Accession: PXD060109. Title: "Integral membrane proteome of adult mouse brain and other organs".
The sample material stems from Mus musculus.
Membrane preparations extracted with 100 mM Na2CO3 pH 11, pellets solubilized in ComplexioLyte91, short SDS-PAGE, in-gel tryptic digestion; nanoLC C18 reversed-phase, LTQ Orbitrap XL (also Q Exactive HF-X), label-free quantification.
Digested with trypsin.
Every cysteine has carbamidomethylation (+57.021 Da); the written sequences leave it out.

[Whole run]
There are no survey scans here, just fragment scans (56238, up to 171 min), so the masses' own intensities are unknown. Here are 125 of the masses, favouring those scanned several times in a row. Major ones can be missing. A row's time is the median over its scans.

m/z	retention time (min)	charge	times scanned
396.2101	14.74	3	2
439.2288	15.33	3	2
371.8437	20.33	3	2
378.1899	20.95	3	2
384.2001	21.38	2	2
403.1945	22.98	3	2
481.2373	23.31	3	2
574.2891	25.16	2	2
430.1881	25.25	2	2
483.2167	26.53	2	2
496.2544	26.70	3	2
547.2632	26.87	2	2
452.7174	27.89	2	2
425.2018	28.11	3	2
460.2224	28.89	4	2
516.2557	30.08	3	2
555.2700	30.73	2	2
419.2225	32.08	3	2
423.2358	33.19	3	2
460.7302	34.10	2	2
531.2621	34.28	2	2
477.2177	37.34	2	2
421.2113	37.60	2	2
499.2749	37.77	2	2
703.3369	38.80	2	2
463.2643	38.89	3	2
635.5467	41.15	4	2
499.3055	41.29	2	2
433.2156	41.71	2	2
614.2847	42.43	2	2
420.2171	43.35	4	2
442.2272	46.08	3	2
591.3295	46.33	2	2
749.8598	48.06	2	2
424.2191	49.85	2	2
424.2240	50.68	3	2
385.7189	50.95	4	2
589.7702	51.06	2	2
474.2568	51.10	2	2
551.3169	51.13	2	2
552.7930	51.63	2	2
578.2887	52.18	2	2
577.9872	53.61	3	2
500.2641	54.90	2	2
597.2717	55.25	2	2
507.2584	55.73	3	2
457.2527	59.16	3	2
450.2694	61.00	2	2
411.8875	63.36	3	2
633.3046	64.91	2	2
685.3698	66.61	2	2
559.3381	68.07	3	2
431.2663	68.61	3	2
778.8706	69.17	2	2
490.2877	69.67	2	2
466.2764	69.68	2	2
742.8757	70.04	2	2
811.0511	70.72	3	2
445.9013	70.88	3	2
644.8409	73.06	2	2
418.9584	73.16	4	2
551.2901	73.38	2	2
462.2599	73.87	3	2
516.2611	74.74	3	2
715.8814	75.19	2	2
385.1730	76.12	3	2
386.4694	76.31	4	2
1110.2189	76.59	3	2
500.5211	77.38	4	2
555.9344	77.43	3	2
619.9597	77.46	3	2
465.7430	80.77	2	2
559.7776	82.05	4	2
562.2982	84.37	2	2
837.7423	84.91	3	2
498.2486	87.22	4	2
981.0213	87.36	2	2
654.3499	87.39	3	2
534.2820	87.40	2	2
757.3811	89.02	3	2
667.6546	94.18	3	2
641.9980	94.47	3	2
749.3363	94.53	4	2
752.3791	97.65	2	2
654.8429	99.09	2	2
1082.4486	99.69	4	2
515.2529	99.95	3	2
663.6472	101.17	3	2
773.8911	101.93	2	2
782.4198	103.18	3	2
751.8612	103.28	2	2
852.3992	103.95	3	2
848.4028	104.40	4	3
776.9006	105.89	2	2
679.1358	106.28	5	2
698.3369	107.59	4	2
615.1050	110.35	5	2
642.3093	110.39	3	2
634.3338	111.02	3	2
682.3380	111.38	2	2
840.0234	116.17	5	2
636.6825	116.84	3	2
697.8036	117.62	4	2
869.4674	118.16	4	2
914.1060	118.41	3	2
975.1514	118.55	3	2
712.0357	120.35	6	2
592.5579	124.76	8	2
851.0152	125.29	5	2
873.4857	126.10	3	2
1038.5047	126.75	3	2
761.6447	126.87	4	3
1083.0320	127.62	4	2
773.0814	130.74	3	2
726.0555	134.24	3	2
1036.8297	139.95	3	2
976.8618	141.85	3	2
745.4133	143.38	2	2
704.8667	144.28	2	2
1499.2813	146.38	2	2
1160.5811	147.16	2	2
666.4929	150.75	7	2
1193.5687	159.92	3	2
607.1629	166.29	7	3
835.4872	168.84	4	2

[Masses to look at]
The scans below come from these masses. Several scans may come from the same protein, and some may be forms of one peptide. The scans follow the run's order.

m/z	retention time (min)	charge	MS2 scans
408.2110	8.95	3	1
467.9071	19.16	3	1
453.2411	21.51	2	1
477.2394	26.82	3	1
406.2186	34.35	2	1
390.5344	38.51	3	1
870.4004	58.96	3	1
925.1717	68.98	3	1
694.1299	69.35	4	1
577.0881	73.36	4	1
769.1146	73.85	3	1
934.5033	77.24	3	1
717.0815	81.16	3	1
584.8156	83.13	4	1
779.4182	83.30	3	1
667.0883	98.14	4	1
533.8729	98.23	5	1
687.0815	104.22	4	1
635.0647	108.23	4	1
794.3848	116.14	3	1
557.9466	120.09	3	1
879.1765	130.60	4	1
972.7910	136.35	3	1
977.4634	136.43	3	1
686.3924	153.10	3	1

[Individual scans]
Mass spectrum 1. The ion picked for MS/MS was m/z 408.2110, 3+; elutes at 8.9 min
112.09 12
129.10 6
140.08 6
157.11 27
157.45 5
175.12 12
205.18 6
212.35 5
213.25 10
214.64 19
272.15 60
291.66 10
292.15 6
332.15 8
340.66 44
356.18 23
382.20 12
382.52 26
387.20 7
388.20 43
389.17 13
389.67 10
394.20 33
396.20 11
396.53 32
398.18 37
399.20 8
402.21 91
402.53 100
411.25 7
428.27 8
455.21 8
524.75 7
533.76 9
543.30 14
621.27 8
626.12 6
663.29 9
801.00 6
Identified fragments: 112.09 Imm-R-NH3, 157.11 y1-H2O+, 175.12 y1+, 214.64 y3++, 272.15 y4++, 332.15 b5-NH3++, 340.66 b5++, 356.18 y8+++, 389.17 b6-H2O++, 389.67 b6-NH3++, 398.18 b6++, 399.20 y6-NH3++, 402.21 precursor-H2O+++, 402.53 precursor-NH3+++, 411.25 y3-NH3+, 428.27 y3+, 524.75 b8++, 533.76 y8++, 543.30 y4+, 663.29 b5-NH3+
Call: RHDRDDRPR
Confidence: probable, 85%
From: Junctional sarcoplasmic reticulum protein 1 (Jsrp1, Q3MI48)

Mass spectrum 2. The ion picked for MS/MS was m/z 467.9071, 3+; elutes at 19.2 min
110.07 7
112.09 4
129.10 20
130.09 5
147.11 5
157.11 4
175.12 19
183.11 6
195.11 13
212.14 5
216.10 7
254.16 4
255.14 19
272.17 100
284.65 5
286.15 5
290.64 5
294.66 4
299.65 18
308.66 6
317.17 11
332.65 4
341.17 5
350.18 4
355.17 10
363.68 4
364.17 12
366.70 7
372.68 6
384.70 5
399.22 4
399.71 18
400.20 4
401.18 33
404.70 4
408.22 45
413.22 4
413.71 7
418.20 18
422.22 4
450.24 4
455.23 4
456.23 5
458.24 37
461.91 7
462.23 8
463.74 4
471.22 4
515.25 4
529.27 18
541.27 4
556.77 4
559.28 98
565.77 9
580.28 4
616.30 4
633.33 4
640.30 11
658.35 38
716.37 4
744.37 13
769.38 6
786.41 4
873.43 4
Identified fragments: 112.09 Imm-R-NH3, 157.11 y1-H2O+, 175.12 y1+, 216.10 internal SQ, 254.16 y2-H2O+, 255.14 y2-NH3+, 272.17 y2+, 286.15 b2+, 299.65 b5-H2O++, 308.66 b5++, 363.68 b6-H2O++, 364.17 b6-NH3++, 372.68 b6++, 384.70 y7-H2O++, 401.18 b3+, 413.22 b7-H2O++, 413.71 b7-NH3++, 422.22 b7++, 458.24 y4+, 461.91 precursor-H2O+++, 462.23 precursor-NH3+++, 463.74 b8-H2O++, 529.27 b4+, 541.27 y5-H2O+, 556.77 b10-H2O++, 559.28 y5+, 565.77 b10++, 616.30 b5+, 658.35 y6+, 716.37 a6+, 744.37 b6+, 769.38 y7-NH3+, 786.41 y7+, 873.43 y8+
Call: REDKSQVTGEPR
Confidence: confident, 99%
From: Junctional sarcoplasmic reticulum protein 1 (Jsrp1, Q3MI48)

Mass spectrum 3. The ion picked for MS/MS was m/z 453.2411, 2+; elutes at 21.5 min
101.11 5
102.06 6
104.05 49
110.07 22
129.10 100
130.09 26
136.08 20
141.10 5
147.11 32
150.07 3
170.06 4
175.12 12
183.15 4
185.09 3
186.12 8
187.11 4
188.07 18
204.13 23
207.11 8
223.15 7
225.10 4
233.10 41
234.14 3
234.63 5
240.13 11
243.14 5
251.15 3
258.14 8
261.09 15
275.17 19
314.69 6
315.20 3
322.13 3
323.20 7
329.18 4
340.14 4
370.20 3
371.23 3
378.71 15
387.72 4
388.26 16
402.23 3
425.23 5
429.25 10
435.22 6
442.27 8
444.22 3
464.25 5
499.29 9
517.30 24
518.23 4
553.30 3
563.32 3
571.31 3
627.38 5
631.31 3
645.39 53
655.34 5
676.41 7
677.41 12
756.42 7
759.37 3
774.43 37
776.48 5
Identified fragments: 101.11 Imm-K, 102.06 Imm-E, 104.05 Imm-M, 129.10 y1-H2O+, 130.09 y1-NH3+, 147.11 y1+, 186.12 y2-H2O+, 187.11 y2-NH3+, 204.13 y2+, 233.10 a2+, 258.14 y3-NH3+, 261.09 b2+, 275.17 y3+, 314.69 y6-NH3++, 323.20 y6++, 371.23 y4-NH3+, 378.71 y7-H2O++, 387.72 y7++, 388.26 y4+, 442.27 internal KELA, 499.29 y5-H2O+, 517.30 y5+, 518.23 b4+, 627.38 y6-H2O+, 631.31 b5+, 645.39 y6+, 756.42 y7-H2O+, 759.37 b7+, 774.43 y7+
Call: MEKELAGK
Confidence: confident, 99%
From: Junctional sarcoplasmic reticulum protein 1 (Jsrp1, Q3MI48)

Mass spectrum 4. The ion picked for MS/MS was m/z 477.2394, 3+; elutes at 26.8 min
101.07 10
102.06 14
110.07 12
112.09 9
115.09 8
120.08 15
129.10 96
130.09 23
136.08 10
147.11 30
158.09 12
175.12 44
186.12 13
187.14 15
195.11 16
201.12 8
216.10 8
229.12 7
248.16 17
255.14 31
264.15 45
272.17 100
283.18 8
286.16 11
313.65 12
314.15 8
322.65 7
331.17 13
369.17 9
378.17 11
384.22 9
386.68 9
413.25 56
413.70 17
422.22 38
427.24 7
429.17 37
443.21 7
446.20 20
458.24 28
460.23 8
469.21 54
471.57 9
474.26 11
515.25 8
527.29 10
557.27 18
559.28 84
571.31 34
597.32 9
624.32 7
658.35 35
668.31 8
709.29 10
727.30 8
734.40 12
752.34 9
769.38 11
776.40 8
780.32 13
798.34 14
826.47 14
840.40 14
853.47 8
Against scan 2, the neutral mass is about 28.00 Da heavier. The peaks in common include scan 2's y1+, y2+, y4+, y5+ and y6+. Shifted by that mass, divided by the ion's charge: scan 2's b2+ to 314.15, b3+ to 429.17, b4+ to 557.27, b5++ to 322.65, b6++ to 386.68.
Identified fragments: 101.07 Imm-Q, 102.06 Imm-E, 112.09 Imm-R-NH3, 158.09 y1-NH3+, 175.12 y1+, 255.14 y2-NH3+, 272.17 y2+, 313.65 b5-H2O++, 314.15 b2+, 322.65 b5++, 378.17 b6-NH3++, 386.68 b6++, 429.17 b3+, 458.24 y4+, 471.57 precursor-NH3+++, 515.25 b9++, 557.27 b4+, 559.28 y5+, 658.35 y6+, 769.38 y7-NH3+
Call: [Formyl]-REDKSQVTGEPR
Confidence: probable, 85%
From: Junctional sarcoplasmic reticulum protein 1 (Jsrp1, Q3MI48)

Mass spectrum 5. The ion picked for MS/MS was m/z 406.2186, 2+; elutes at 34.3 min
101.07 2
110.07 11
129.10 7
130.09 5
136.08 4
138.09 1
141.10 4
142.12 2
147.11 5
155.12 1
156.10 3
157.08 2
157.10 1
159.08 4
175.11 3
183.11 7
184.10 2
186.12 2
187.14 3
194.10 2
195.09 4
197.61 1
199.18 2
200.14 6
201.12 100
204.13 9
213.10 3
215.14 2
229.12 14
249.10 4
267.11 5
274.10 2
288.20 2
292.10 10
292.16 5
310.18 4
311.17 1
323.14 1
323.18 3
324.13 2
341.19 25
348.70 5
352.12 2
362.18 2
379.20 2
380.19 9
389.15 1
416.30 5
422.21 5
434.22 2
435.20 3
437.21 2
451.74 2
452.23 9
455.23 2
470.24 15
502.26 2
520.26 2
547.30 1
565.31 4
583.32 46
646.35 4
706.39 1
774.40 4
Identified fragments: 110.07 Imm-H, 129.10 y1-H2O+, 130.09 y1-NH3+, 147.11 y1+, 186.12 y2-H2O+, 195.09 internal HG, 201.12 a2+, 204.13 y2+, 229.12 b2+, 249.10 internal EH-H2O, 267.11 internal EH, 292.16 y5++, 323.18 y3-H2O+, 341.19 y3+, 348.70 y6++, 362.18 internal LEH-H2O, 380.19 internal LEH, 437.21 internal LEHG, 452.23 y4-H2O+, 470.24 y4+, 565.31 y5-H2O+, 583.32 y5+
Call: DLLEHGK
Confidence: confident, 99%
From: Junctional sarcoplasmic reticulum protein 1 (Jsrp1, Q3MI48)

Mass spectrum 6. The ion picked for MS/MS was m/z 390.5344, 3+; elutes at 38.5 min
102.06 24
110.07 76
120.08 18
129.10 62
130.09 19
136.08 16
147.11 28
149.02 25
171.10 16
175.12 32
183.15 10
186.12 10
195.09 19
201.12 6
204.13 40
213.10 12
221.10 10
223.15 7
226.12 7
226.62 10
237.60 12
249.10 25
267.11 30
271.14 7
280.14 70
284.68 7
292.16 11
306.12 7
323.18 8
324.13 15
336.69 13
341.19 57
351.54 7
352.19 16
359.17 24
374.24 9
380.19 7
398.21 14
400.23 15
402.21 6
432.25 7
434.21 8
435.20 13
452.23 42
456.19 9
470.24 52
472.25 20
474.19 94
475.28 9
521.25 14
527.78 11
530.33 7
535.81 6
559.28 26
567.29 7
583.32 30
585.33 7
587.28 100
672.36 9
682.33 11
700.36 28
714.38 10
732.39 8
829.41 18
Compared with scan 5, this peptide measures about 358.16 Da heavier. The peaks in common include scan 5's y1+, y2+, y3+, y4+, y5+ and y5++. Moved by the same mass, divided by the ion's charge: that scan's b2+ to 587.28 (b5+ here), y6++ to 527.78 (y9++ here).
Identified fragments: 102.06 Imm-E, 110.07 Imm-H, 129.10 y1-H2O+, 130.09 y1-NH3+, 147.11 y1+, 171.10 y3++, 186.12 y2-H2O+, 195.09 internal HG, 204.13 y2+, 226.62 y4-H2O++, 237.60 b4++, 249.10 internal EH-H2O, 267.11 internal EH, 292.16 y5++, 306.12 internal EHG-H2O, 323.18 y3-H2O+, 324.13 internal EHG, 341.19 y3+, 352.19 y9+++, 359.17 b3+, 380.19 internal LEH, 452.23 y4-H2O+, 456.19 b4-H2O+, 470.24 y4+, 472.25 internal SRDL, 474.19 b4+, 527.78 y9++, 559.28 a5+, 583.32 y5+, 587.28 b5+, 672.36 a6+, 700.36 b6+, 829.41 b7+
Call: DSRDLLEHGK
Confidence: confident, 99%
From: Junctional sarcoplasmic reticulum protein 1 (Jsrp1, Q3MI48)

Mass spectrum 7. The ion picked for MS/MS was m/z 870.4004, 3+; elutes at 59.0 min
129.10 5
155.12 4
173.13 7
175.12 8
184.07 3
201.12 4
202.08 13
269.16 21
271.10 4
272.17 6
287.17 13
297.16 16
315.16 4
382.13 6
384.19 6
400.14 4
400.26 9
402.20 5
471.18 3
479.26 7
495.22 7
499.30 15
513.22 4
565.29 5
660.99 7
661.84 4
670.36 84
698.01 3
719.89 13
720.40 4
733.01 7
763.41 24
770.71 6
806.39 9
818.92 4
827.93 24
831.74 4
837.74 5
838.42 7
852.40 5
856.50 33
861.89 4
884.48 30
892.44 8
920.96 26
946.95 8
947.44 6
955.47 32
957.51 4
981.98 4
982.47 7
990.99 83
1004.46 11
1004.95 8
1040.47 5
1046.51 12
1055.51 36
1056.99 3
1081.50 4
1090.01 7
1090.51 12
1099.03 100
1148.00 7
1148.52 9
Identified fragments: 173.13 internal SI-CO, 175.12 y1+, 184.07 b3-H2O+, 201.12 internal SI, 202.08 b3+, 272.17 y2+, 287.17 a4+, 297.16 b4-H2O+, 315.16 b4+, 384.19 b5-H2O+, 400.26 y3+, 402.20 b5+, 479.26 y8++, 513.22 b6-H2O+, 565.29 y10++, 661.84 y12-NH3++, 670.36 y12++, 719.89 y13++, 763.41 y14++, 818.92 y15-H2O++, 827.93 y15++, 837.74 precursor-H3PO4+++, 892.44 y16++, 920.96 y17++, 955.47 y18-H3PO4++, 957.51 y8+, 990.99 y19-H3PO4++, 1004.46 y18++, 1055.51 y9-NH3+, 1099.03 y21-H3PO4++, 1148.00 y21++
Call: GGSISEAS[Phospho]GEESVPLGDRGSQEKPR
Confidence: confident, 99%
From: Junctional sarcoplasmic reticulum protein 1 (Jsrp1, Q3MI48)

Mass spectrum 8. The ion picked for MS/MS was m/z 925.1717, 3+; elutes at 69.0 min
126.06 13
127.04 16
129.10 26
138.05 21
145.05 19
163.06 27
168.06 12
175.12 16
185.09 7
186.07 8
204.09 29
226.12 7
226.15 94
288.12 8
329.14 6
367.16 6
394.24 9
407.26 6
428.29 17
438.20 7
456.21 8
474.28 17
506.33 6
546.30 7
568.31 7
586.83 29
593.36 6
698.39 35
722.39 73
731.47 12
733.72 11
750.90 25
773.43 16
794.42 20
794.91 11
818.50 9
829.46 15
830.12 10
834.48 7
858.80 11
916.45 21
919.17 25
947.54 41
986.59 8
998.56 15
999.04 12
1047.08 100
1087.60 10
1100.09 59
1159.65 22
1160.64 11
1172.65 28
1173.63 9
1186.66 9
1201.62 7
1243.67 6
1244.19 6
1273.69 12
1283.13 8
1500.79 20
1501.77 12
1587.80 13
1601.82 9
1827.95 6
Identified fragments: 175.12 y1+, 185.09 internal SP, 226.12 internal PQ, 226.15 internal PK, 288.12 b3+, 329.14 internal SPSG, 367.16 b4-H2O+, 407.26 internal PPVL, 438.20 b5-H2O+, 456.21 b5+, 474.28 y9++, 506.33 internal PPVLV, 568.31 y5+, 586.83 y11++, 593.36 internal PPVLVS, 722.39 y7+, 750.90 y15++, 794.42 y16++, 829.46 y25+++, 919.17 precursor-H2O+++, 947.54 y9+, 998.56 y20++, 1047.08 y21++, 1159.65 y23++, 1172.65 y11+, 1186.66 y24-NH3++, 1500.79 y15+
Call: EASPAPKPPVLVSPSGSPQPKPGPPQAR
Confidence: probable, 90%
From: Junctional sarcoplasmic reticulum protein 1 (Jsrp1, Q3MI48)

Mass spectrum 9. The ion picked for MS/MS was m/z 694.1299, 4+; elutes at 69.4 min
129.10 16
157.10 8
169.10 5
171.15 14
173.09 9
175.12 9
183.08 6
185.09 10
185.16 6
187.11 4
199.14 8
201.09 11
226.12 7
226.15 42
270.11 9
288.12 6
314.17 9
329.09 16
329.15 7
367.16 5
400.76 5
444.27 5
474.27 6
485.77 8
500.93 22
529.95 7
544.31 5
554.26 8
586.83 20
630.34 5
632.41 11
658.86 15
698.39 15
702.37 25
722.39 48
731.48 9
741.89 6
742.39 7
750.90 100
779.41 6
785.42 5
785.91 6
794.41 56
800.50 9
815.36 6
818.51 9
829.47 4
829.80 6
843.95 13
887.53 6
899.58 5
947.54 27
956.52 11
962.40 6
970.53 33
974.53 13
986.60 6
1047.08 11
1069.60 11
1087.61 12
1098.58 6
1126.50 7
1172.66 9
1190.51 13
The same neutral mass as scan 8, at another charge and at about the same time. The peaks in common include scan 8's y9+, y9++, y11+, y11++, y15++, y16++, y21++ and y25+++.
Identified fragments: 157.10 internal SP-CO, 169.10 internal PA, 173.09 a2+, 175.12 y1+, 183.08 b2-H2O+, 185.09 internal SP, 187.11 internal VS, 201.09 b2+, 226.12 internal PQ, 226.15 internal PK, 270.11 b3-H2O+, 288.12 b3+, 329.15 internal SPSG, 367.16 b4-H2O+, 474.27 y9++, 500.93 y15+++, 529.95 y16+++, 544.31 b11++, 554.26 internal PSGSPQ, 586.83 y11++, 630.34 y12++, 632.41 internal PKPPVL, 658.86 y13++, 698.39 y21+++, 702.37 y14++, 722.39 y7+, 741.89 y15-H2O++, 742.39 y15-NH3++, 750.90 y15++, 785.42 y16-H2O++, 785.91 y16-NH3++, 794.41 y16++, 829.47 y25+++, 843.95 y17++, 947.54 y9+, 956.52 b10-H2O+, 974.53 b10+, 1047.08 y21++, 1069.60 b11-H2O+, 1087.61 b11+, 1172.66 y11+
Call: EASPAPKPPVLVSPSGSPQPKPGPPQAR
Confidence: confident, 99%
From: Junctional sarcoplasmic reticulum protein 1 (Jsrp1, Q3MI48)
Looks chimeric with: VVDLM[Oxidation]AYM[Oxidation]ASKE [z=2] - 199.14 b2+, 314.17 b3+, 815.36 y7+, 962.40 y8+, 1190.51 y10+

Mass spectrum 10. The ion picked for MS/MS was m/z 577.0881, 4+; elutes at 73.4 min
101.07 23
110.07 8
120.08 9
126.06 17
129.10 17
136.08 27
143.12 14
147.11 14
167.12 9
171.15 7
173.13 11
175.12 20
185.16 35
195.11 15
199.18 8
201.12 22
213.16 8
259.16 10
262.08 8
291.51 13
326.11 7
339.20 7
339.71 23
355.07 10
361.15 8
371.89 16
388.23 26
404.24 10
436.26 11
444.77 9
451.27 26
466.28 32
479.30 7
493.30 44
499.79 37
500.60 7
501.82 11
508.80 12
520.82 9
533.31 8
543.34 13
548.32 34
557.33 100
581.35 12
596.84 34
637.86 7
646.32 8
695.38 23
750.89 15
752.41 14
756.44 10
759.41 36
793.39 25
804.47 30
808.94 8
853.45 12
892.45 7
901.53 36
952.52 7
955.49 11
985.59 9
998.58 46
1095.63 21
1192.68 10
Identified fragments: 101.07 Imm-Q, 167.12 internal PP-CO, 175.12 y1+, 195.11 internal PP, 259.16 b7+++, 291.51 b8+++, 339.20 internal PLQ, 339.71 b6++, 371.89 b10+++, 388.23 b7++, 404.24 b11+++, 436.26 internal PPLQ, 451.27 y8++, 466.28 y4+, 493.30 b9++, 499.79 y9++, 533.31 internal PPPLQ, 548.32 y10++, 557.33 b10++, 581.35 b5+, 596.84 y11++, 804.47 y7+, 901.53 y8+, 985.59 b9+, 998.58 y9+, 1095.63 y10+, 1192.68 y11+
Call: RKPQAPPPLQPPPPPLQPPPR
Confidence: confident, 99%
From: Junctional sarcoplasmic reticulum protein 1 (Jsrp1, Q3MI48)

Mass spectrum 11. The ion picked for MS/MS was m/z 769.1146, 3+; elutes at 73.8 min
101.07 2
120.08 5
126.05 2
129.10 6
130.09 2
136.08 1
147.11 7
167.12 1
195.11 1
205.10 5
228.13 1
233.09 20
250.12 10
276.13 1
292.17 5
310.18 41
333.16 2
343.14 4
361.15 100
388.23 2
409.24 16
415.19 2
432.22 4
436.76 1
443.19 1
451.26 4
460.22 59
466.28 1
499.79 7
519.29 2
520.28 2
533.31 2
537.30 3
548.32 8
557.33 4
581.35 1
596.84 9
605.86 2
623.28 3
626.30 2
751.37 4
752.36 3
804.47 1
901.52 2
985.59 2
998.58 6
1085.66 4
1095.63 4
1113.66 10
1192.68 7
Same neutral mass as scan 10, in a different charge state and at about the same time. The peaks in common include scan 10's y8+, y8++, y9+, y9++, y10+, y10++, y11+ and y11++.
Identified fragments: 101.07 Imm-Q, 388.23 b7++, 436.76 b8++, 451.26 y8++, 466.28 y4+, 499.79 y9++, 548.32 y10++, 557.33 b10++, 581.35 b5+, 596.84 y11++, 605.86 b11++, 804.47 y7+, 901.52 y8+, 985.59 b9+, 998.58 y9+, 1095.63 y10+, 1113.66 b10+, 1192.68 y11+
Call: RKPQAPPPLQPPPPPLQPPPR
Confidence: confident, 99%
From: Junctional sarcoplasmic reticulum protein 1 (Jsrp1, Q3MI48)

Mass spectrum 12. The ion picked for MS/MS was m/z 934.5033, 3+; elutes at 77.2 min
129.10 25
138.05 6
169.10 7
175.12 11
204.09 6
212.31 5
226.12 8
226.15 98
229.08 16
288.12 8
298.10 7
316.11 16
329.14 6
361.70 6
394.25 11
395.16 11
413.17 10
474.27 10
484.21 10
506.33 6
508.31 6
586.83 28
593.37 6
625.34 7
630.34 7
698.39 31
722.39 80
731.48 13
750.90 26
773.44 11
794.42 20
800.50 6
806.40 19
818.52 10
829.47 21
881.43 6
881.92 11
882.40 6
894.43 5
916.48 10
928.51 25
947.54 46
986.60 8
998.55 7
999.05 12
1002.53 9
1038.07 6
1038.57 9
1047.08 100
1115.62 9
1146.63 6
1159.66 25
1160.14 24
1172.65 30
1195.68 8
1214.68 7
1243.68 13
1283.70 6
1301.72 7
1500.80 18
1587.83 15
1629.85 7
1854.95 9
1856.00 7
Relative to scan 8, this peptide measures about 27.99 Da heavier. Recurring here: that scan's y11++, y15+, y15++, y16++, y20++, y21++, y23++ and y25+++. Shifted by that mass: that scan's b3+ to 316.11, b5+ to 484.21.
Identified fragments: 169.10 internal PA, 175.12 y1+, 226.12 internal PQ, 226.15 internal PK, 229.08 b2+, 288.12 a3+, 298.10 b3-H2O+, 316.11 b3+, 329.14 internal SPSG, 361.70 y7++, 394.25 internal PAPK, 395.16 b4-H2O+, 413.17 b4+, 474.27 y9++, 484.21 b5+, 506.33 internal PPVLV, 586.83 y11++, 593.37 internal PPVLVS, 625.34 y6+, 630.34 y12++, 722.39 y7+, 750.90 y15++, 794.42 y16++, 806.40 b8+, 829.47 y25+++, 928.51 precursor-H2O+++, 947.54 y9+, 998.55 y20++, 999.05 y20++ iso1, 1002.53 b10+, 1038.07 y21-H2O++, 1038.57 y21-NH3++, 1047.08 y21++, 1115.62 b11+, 1159.66 y23++, 1172.65 y11+, 1214.68 b12+, 1243.68 y25++, 1283.70 b13-H2O+, 1301.72 b13+, 1500.80 y15+, 1587.83 y16+, 1629.85 b17+, 1854.95 b19+
Call: [Formyl]-EASPAPKPPVLVSPSGSPQPKPGPPQAR
Confidence: likely, 80%
From: Junctional sarcoplasmic reticulum protein 1 (Jsrp1, Q3MI48), if the peptide is right

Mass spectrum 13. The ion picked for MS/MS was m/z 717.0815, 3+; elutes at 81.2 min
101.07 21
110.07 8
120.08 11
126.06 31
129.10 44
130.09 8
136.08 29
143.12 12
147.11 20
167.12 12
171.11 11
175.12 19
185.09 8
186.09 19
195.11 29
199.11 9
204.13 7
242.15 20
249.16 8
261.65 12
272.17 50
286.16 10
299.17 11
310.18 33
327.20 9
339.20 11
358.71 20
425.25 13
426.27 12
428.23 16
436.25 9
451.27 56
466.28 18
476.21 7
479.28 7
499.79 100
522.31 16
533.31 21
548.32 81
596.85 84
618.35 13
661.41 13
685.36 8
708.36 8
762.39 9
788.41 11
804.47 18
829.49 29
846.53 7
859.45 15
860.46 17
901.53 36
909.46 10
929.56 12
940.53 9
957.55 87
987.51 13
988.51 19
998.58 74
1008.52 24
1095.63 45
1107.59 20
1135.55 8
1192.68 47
Compared with scan 11, the neutral mass is about 156.10 Da lighter. Recurring here: scan 11's y8+, y8++, y9+, y9++, y10+, y10++, y11+ and y11++. Shifted by that mass, divided by the ion's charge: that scan's b5+ to 425.25 (b4+ here), b7++ to 310.18 (b6++ here), b8++ to 358.71 (b7++ here), b9+ to 829.49 (b8+ here), b10+ to 957.55 (b9+ here).
Identified fragments: 101.07 Imm-Q, 167.12 internal PP-CO, 175.12 y1+, 195.11 internal PP, 242.15 internal LQ, 261.65 b5++, 272.17 y2+, 310.18 b6++, 339.20 internal PLQ, 358.71 b7++, 425.25 b4+, 436.25 internal PPLQ, 451.27 y8++, 466.28 y4+, 479.28 b9++, 499.79 y9++, 522.31 b5+, 533.31 internal PPPLQ, 548.32 y10++, 596.85 y11++, 804.47 y7+, 829.49 b8+, 901.53 y8+, 929.56 a9+, 940.53 b9-NH3+, 957.55 b9+, 998.58 y9+, 1095.63 y10+, 1192.68 y11+
Call: KPQAPPPLQPPPPPLQPPPR
Confidence: confident, 99%
From: Junctional sarcoplasmic reticulum protein 1 (Jsrp1, Q3MI48)

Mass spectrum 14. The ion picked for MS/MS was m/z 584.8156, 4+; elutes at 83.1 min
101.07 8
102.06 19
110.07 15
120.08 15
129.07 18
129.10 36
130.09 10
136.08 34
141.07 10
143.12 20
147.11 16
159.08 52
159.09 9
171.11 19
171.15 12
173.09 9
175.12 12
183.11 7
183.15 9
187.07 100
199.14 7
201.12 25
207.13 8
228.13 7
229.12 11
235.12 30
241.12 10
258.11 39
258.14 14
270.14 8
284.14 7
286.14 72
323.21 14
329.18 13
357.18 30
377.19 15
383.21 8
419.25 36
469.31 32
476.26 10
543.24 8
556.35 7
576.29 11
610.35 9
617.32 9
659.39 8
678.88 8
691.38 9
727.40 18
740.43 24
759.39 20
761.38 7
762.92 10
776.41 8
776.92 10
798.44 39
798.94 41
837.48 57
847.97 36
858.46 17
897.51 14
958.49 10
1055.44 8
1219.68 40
Identified fragments: 101.07 internal AG-CO, 102.06 Imm-E, 110.07 Imm-H, 129.07 internal AG, 129.10 y1-H2O+, 130.09 y1-NH3+, 143.12 internal AV-CO, 147.11 y1+, 159.08 a2+, 159.09 Imm-W, 171.11 internal AV, 171.15 internal VV-CO, 187.07 b2+, 199.14 internal VV, 201.12 internal EV-CO, 228.13 internal VAG, 229.12 internal EV, 235.12 internal PH, 258.11 internal AGE, 258.14 a3+, 284.14 internal PW, 286.14 b3+, 323.21 internal PPK, 329.18 a4+, 357.18 b4+, 377.19 internal AAPH, 383.21 internal PWV, 419.25 y8++, 469.31 y4+, 543.24 b6+, 556.35 y5+, 610.35 y11++, 617.32 internal PHPWV, 678.88 y12++, 727.40 y13++, 740.43 y7+, 762.92 y14++, 798.44 y15++, 798.94 y15++ iso1, 837.48 y8+, 847.97 y16++, 897.51 y17++, 1219.68 y11+
Call: DAVAGEVVAAPHPWVPPSSPPKK
Confidence: confident, 99%
From: Junctional sarcoplasmic reticulum protein 1 (Jsrp1, Q3MI48)

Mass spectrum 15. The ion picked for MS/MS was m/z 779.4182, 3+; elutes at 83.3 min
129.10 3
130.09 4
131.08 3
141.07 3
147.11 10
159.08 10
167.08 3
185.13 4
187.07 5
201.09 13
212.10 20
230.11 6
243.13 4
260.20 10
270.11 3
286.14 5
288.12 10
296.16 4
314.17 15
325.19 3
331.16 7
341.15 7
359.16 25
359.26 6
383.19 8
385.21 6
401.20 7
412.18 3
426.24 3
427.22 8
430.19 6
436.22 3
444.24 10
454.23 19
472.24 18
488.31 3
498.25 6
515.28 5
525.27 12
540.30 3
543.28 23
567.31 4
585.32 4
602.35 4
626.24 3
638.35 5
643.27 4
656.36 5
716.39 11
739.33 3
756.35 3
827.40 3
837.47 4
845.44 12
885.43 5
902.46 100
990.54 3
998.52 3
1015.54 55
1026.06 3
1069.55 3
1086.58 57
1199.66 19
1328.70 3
Same neutral mass as scan 14, in a different charge state and at about the same time. Shared peaks include that scan's b2+, b3+ and y1+.
Identified fragments: 129.10 y1-H2O+, 130.09 y1-NH3+, 147.11 y1+, 159.08 a2+, 187.07 b2+, 286.14 b3+, 990.54 y19++, 1026.06 y20++
Call: DAVAGEVVAAPHPWVPPSSPPKK
Confidence: possible, 60%
From: Junctional sarcoplasmic reticulum protein 1 (Jsrp1, Q3MI48), if the peptide is right
Looks chimeric with: ASAELALGENNEVLK [z=2] - 230.11 b3+, 260.20 y2+, 359.16 b4+, 359.26 y3+, 472.24 b5+, 488.31 y4+, 543.28 b6+, 656.36 b7+, 716.39 y6+, 845.44 y7+, 902.46 y8+, 1015.54 y9+, 1086.58 y10+, 1199.66 y11+, 1328.70 y12+

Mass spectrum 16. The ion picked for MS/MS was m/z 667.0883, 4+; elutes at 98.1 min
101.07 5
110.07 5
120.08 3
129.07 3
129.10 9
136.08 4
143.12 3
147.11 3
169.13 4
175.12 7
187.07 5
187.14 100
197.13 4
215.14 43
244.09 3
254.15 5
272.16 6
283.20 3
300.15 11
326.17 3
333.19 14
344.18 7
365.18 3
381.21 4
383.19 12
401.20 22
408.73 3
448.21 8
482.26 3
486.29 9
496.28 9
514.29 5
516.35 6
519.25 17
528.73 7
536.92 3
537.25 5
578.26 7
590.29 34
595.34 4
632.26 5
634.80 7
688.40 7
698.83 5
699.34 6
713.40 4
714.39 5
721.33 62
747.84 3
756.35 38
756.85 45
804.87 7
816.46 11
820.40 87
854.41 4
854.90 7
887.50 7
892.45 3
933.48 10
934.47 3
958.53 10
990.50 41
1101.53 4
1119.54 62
Identified fragments: 101.07 Imm-Q, 110.07 Imm-H, 129.10 y1-H2O+, 147.11 y1+, 408.73 y9++, 516.35 y5+, 528.73 b9++, 536.92 b14+++, 537.25 b14+++ iso1, 578.26 b10++, 632.26 b6+, 634.80 b11++, 688.40 y7+, 698.83 b12++, 699.34 b12++ iso1, 747.84 b13-NH3++, 756.35 b13++, 756.85 b13++ iso1, 804.87 b14++, 816.46 y9+, 854.41 b15++, 887.50 y10+, 958.53 y11+
Call: RADSSDWTHVLQDPVAAGAGDAGLKK
Confidence: confident, 99%
From: Junctional sarcoplasmic reticulum protein 1 (Jsrp1, Q3MI48)
Looks chimeric with: TIEGIVMAADSAR [z=2] - 175.12 y1+, 215.14 b2+, 333.19 y3+, 344.18 b3+, 401.20 b4+, 448.21 y4+, 514.29 b5+, 519.25 y5+, 590.29 y6+, 721.33 y7+, 820.40 y8+, 933.48 y9+, 990.50 y10+, 1119.54 y11+

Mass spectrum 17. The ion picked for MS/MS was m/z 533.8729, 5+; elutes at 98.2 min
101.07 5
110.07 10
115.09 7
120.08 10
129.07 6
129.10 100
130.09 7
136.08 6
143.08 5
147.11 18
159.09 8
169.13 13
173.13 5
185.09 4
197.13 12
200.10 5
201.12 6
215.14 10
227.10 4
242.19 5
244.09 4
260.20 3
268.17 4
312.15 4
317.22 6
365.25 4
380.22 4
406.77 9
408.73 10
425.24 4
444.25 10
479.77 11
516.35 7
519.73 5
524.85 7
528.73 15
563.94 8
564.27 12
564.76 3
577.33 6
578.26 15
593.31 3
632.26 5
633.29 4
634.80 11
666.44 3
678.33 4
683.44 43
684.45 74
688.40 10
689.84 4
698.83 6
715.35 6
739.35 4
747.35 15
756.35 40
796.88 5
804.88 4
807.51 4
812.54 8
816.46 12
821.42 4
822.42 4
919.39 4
The same neutral mass as scan 16, at another charge and at about the same time. Recurring here: scan 16's b12++, b13++, b14++, y1+, y5+, y7+, y9+ and y9++.
Identified fragments: 101.07 Imm-Q, 110.07 Imm-H, 129.10 y1-H2O+, 130.09 y1-NH3+, 147.11 y1+, 159.09 Imm-W, 200.10 internal AAG, 244.09 internal AGD, 268.17 internal PVA, 312.15 internal DPV, 380.22 y8++, 408.73 y9++, 444.25 y10++, 479.77 y11++, 516.35 y5+, 519.73 b9-H2O++, 528.73 b9++, 578.26 b10++, 632.26 b6+, 634.80 b11++, 688.40 y7+, 698.83 b12++, 747.35 b13-H2O++, 756.35 b13++, 804.88 b14++, 816.46 y9+, 919.39 b8+
Call: RADSSDWTHVLQDPVAAGAGDAGLKK
Confidence: confident, 99%
From: Junctional sarcoplasmic reticulum protein 1 (Jsrp1, Q3MI48)

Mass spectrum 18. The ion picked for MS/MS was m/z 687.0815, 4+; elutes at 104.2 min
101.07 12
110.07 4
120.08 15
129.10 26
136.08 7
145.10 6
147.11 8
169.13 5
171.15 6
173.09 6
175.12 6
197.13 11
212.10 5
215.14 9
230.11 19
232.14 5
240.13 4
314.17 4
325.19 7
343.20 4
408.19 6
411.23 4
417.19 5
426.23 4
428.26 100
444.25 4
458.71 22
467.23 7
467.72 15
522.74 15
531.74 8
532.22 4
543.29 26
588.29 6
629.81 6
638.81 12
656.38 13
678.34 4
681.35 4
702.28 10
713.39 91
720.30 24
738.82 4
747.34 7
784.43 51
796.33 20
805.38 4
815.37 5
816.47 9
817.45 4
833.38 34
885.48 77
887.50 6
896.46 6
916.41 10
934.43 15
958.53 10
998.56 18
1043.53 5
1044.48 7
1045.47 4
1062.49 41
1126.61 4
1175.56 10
Identified fragments: -
Call: no confident match

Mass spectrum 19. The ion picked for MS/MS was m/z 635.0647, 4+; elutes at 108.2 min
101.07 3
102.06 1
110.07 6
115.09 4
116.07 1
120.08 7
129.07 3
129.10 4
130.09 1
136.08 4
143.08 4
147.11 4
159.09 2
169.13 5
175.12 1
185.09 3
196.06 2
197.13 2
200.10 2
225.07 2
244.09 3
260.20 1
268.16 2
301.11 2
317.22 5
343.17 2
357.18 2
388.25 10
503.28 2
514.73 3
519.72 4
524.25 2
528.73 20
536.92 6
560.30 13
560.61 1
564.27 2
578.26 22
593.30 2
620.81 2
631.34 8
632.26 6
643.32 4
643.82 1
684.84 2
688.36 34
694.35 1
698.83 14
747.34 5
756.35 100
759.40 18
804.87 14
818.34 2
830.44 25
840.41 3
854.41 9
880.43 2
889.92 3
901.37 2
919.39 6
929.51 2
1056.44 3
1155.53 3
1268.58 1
Against scan 16, this peptide measures about 128.09 Da lighter. The peaks in common include scan 16's b9++, b10++, b12++, b13++, b14++, b14+++, b15++ and y1+. Moved by the same mass: that scan's y5+ to 388.25 (y4+ here), y7+ to 560.30 (y6+ here), y9+ to 688.36 (y8+ here), y10+ to 759.40 (y9+ here), y11+ to 830.44 (y10+ here).
Identified fragments: 101.07 Imm-Q, 110.07 Imm-H, 115.09 internal AA-CO, 129.07 internal AG, 129.10 y1-H2O+, 130.09 y1-NH3+, 143.08 internal AA, 147.11 y1+, 159.09 Imm-W, 169.13 internal PV-CO, 197.13 internal PV, 200.10 internal AAG, 244.09 internal QD, 260.20 y2+, 268.16 internal PVA, 301.11 internal GAGD, 317.22 y3+, 343.17 b3+, 357.18 internal LQD, 388.25 y4+, 503.28 y5+, 519.72 b9-H2O++, 528.73 b9++, 536.92 b14+++, 560.30 y6+, 578.26 b10++, 631.34 y7+, 632.26 b6+, 688.36 y8+, 698.83 b12++, 747.34 b13-H2O++, 756.35 b13++, 759.40 y9+, 804.87 b14++, 818.34 b7+, 830.44 y10+, 854.41 b15++, 889.92 b16++, 901.37 b8-H2O+, 919.39 b8+, 929.51 y11+, 1056.44 b9+, 1155.53 b10+
Call: RADSSDWTHVLQDPVAAGAGDAGLK
Confidence: confident, 99%
From: Junctional sarcoplasmic reticulum protein 1 (Jsrp1, Q3MI48)

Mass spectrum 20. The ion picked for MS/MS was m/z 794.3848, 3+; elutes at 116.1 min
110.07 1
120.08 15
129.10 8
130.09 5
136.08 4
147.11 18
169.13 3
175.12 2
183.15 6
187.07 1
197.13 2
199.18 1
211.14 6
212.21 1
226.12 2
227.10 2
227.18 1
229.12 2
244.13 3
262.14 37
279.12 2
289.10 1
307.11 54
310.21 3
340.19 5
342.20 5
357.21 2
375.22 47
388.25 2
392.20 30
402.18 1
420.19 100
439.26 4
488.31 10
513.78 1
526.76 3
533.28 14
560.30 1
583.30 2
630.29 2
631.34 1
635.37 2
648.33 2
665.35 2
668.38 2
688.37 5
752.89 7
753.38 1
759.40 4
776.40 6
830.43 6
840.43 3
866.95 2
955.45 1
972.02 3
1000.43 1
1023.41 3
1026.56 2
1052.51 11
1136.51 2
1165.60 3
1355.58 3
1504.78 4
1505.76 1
Against scan 19, the neutral mass is about 156.10 Da lighter. Shared peaks include scan 19's y1+, y4+, y6+, y7+, y8+, y9+ and y10+. Moved by the same mass: scan 19's b3+ to 187.07 (b2+ here).
Identified fragments: 110.07 Imm-H, 129.10 y1-H2O+, 130.09 y1-NH3+, 147.11 y1+, 187.07 b2+, 388.25 y4+, 513.78 y12++, 560.30 y6+, 631.34 y7+, 688.37 y8+, 759.40 y9+, 830.43 y10+, 1026.56 y12+, 1355.58 b12+
Call: ADSSDWTHVLQDPVAAGAGDAGLK
Confidence: probable, 90%
From: Junctional sarcoplasmic reticulum protein 1 (Jsrp1, Q3MI48)
Looks chimeric with: YASICQQNGIVPIVEPEILPDGDHDLKR [z=4] - 175.12 y1+, 668.38 y5+, 840.43 y7+, 955.45 y8+, 1052.51 y9+, 1165.60 y10+, 1504.78 y13+

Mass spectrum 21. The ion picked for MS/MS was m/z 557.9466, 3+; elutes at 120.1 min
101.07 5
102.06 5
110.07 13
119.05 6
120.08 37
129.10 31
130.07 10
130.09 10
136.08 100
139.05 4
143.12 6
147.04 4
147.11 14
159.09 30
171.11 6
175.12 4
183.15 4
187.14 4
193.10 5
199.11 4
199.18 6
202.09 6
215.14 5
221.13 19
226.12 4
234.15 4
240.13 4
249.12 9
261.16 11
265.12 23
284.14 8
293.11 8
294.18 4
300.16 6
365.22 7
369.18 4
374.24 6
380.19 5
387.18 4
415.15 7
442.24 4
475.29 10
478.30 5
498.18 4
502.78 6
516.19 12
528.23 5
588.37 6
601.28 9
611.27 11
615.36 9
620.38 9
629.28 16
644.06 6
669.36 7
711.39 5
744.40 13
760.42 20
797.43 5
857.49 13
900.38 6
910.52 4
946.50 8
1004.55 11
Identified fragments: 129.10 y1-H2O+, 130.09 y1-NH3+, 147.11 y1+, 159.09 Imm-W, 171.11 a2+, 199.11 b2+, 261.16 y2+, 374.24 y3+, 387.18 internal GDLT, 415.15 internal PSDD, 475.29 y4+, 498.18 b5-H2O+, 516.19 b5+, 528.23 internal PSDDL, 588.37 y5+, 601.28 a6+, 611.27 b6-H2O+, 629.28 b6+, 760.42 y7+, 946.50 y8+
Call: TPSDDLPWGDLTLNK
Confidence: confident, 99%
From: Junctional sarcoplasmic reticulum protein 1 (Jsrp1, Q3MI48)

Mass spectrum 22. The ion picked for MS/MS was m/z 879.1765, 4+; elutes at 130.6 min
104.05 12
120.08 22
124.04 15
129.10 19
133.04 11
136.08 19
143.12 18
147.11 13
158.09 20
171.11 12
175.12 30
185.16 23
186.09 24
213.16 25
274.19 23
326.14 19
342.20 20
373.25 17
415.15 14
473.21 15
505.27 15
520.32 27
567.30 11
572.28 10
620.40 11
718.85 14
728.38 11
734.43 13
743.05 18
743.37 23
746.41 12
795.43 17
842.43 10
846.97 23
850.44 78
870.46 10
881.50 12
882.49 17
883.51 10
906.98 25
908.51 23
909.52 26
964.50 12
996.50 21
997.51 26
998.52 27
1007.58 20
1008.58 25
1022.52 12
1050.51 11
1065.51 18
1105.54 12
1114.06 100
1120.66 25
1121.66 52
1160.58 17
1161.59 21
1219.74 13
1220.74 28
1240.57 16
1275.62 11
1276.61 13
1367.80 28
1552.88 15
Identified fragments: 120.08 Imm-F, 129.10 y1-H2O+, 133.04 Imm-C(cam), 143.12 a2+, 147.11 y1+, 171.11 b2+, 415.15 internal PSDD, 567.30 y15+++, 728.38 y13++, 743.05 y20+++, 850.44 y15++, 906.98 y16++, 964.50 y17++, 1065.51 y19++, 1105.54 y20-NH3++, 1114.06 y20++, 1161.59 y21-H2O++
Call: GLEDLDGGLGSCLPSDDLPFLEEPASGRRPESK
Confidence: probable, 90%
From: a variant or close relative of Junctional sarcoplasmic reticulum protein 1 (Jsrp1, Q3MI48)

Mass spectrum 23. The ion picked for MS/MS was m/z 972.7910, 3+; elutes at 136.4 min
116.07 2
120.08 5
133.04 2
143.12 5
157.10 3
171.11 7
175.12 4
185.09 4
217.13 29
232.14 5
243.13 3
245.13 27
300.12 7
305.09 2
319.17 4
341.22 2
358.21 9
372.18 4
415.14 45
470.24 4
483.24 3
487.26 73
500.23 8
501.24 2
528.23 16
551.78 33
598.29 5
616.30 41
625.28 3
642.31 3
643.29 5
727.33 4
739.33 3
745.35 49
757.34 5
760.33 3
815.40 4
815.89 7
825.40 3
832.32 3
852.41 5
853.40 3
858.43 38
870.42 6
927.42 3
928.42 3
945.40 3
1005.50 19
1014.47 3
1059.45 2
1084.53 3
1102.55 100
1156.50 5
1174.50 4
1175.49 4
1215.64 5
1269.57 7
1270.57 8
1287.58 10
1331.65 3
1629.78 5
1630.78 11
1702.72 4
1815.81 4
Relative to scan 22, this peptide measures about 597.33 Da lighter. Recurring here: scan 22's b2+. Moved by the same mass, divided by the ion's charge: that scan's y15++ to 551.78 (y10++ here), y20++ to 815.40 (y15++ here).
Identified fragments: 120.08 Imm-F, 133.04 Imm-C(cam), 143.12 a2+, 157.10 internal PS-CO, 171.11 b2+, 175.12 y1+, 185.09 internal PS, 217.13 internal PF-CO, 232.14 y2+, 243.13 internal LE, 245.13 internal PF, 300.12 internal PSD, 305.09 internal GSC, 319.17 y3+, 358.21 internal LPF, 372.18 internal LEE, 415.14 internal PSDD, 470.24 y5-NH3+, 487.26 y5+, 528.23 internal PSDDL, 551.78 y10++, 598.29 y6-H2O+, 616.30 y6+, 625.28 b6-H2O+, 643.29 b6+, 727.33 y7-H2O+, 739.33 b8-H2O+, 745.35 y7+, 757.34 b8+, 815.40 y15++, 815.89 y15++ iso1, 852.41 b9-H2O+, 858.43 y8+, 870.42 b9+, 1005.50 y9+, 1014.47 b11+, 1102.55 y10+, 1156.50 b12-H2O+, 1174.50 b12+, 1175.49 b12+ iso1, 1215.64 y11+, 1269.57 b13-H2O+, 1270.57 b13-H2O+ iso1, 1287.58 b13+, 1629.78 y15+, 1630.78 y15+ iso1
Call: GLEDLDGGLGSCLPSDDLPFLEEPASGR
Confidence: confident, 99%
From: Junctional sarcoplasmic reticulum protein 1 (Jsrp1, Q3MI48)

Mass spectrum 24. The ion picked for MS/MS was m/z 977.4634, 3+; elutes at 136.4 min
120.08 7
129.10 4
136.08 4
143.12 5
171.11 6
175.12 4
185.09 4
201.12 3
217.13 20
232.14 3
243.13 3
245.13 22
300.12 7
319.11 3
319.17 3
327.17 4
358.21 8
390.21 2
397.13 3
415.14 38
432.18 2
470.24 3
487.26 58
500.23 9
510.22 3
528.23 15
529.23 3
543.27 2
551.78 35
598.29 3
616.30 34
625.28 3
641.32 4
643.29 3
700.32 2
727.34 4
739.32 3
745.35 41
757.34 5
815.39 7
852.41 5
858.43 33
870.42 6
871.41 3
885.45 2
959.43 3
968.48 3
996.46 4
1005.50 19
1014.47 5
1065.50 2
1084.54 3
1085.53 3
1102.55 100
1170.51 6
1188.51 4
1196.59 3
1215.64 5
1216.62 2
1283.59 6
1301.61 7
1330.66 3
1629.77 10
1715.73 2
Identified fragments: -
Call: no reliable match

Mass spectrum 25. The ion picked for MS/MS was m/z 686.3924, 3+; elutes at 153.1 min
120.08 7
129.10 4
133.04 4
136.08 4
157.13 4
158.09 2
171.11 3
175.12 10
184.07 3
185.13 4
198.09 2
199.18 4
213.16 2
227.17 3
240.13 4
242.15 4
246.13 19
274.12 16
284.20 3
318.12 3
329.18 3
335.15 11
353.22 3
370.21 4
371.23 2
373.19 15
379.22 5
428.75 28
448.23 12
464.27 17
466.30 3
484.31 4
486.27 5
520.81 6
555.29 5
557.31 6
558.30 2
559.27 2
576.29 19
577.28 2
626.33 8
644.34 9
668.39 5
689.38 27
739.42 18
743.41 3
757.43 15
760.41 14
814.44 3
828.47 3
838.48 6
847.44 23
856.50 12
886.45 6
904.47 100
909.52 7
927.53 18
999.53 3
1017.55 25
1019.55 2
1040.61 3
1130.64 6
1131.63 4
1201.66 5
Identified fragments: 133.04 a1+, 157.13 internal LA-CO, 158.09 y1-NH3+, 171.11 internal VA, 175.12 y1+, 185.13 internal LA, 199.18 internal LL-CO, 213.16 internal LV, 227.17 internal LL, 242.15 internal LQ, 246.13 a2+, 274.12 b2+, 284.20 internal VLA, 318.12 y2-NH3+, 329.18 internal LGSA, 335.15 y2+, 371.23 internal VLAS, 373.19 b3+, 448.23 y3+, 486.27 b4+, 557.31 b5+, 559.27 y4-NH3+, 576.29 y4+, 626.33 b6-H2O+, 644.34 b6+, 689.38 y5+, 739.42 b7-H2O+, 757.43 b7+, 760.41 y6+, 838.48 b8-H2O+, 847.44 y7+, 856.50 b8+, 904.47 y8+, 909.52 b9-H2O+, 927.53 b9+, 999.53 y9-H2O+, 1017.55 y9+, 1040.61 b10+, 1130.64 y10+, 1201.66 y11+
Call: CLVLASLVALLGSALQLCR
Confidence: confident, 99%
From: Junctional sarcoplasmic reticulum protein 1 (Jsrp1, Q3MI48)

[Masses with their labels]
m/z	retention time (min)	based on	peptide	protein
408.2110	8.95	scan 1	RHDRDDRPR	Jsrp1
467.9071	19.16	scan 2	REDKSQVTGEPR	Jsrp1
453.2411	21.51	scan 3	MEKELAGK	Jsrp1
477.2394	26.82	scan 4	[Formyl]-REDKSQVTGEPR	Jsrp1
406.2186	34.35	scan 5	DLLEHGK	Jsrp1
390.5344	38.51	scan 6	DSRDLLEHGK	Jsrp1
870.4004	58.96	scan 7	GGSISEAS[Phospho]GEESVPLGDRGSQEKPR	Jsrp1
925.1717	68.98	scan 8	EASPAPKPPVLVSPSGSPQPKPGPPQAR	Jsrp1
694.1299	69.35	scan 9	EASPAPKPPVLVSPSGSPQPKPGPPQAR	Jsrp1
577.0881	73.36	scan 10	RKPQAPPPLQPPPPPLQPPPR	Jsrp1
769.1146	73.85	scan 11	RKPQAPPPLQPPPPPLQPPPR	Jsrp1
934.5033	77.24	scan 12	[Formyl]-EASPAPKPPVLVSPSGSPQPKPGPPQAR (uncertain)	Jsrp1, if the peptide is right
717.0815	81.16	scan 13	KPQAPPPLQPPPPPLQPPPR	Jsrp1
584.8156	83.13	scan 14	DAVAGEVVAAPHPWVPPSSPPKK	Jsrp1
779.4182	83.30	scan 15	DAVAGEVVAAPHPWVPPSSPPKK (uncertain)	Jsrp1, if the peptide is right
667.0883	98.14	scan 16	RADSSDWTHVLQDPVAAGAGDAGLKK	Jsrp1
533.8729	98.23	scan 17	RADSSDWTHVLQDPVAAGAGDAGLKK	Jsrp1
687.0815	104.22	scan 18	unlabelled	-
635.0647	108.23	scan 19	RADSSDWTHVLQDPVAAGAGDAGLK	Jsrp1
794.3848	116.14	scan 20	ADSSDWTHVLQDPVAAGAGDAGLK	Jsrp1
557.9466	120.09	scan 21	TPSDDLPWGDLTLNK	Jsrp1
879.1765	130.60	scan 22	GLEDLDGGLGSCLPSDDLPFLEEPASGRRPESK	a variant or close relative of Jsrp1
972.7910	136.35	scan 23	GLEDLDGGLGSCLPSDDLPFLEEPASGR	Jsrp1
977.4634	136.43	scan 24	unlabelled	-
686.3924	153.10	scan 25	CLVLASLVALLGSALQLCR	Jsrp1

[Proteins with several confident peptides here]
- Scans 1, 2, 3, 4, 5, 6, 7, 8, 9, 10, 11, 13, 14, 16, 17, 19, 20, 21, 22, 23 and 25: 17 peptides of Junctional sarcoplasmic reticulum protein 1 (Jsrp1, Q3MI48) or of its close relatives. Scans 12 and 15 may belong here too.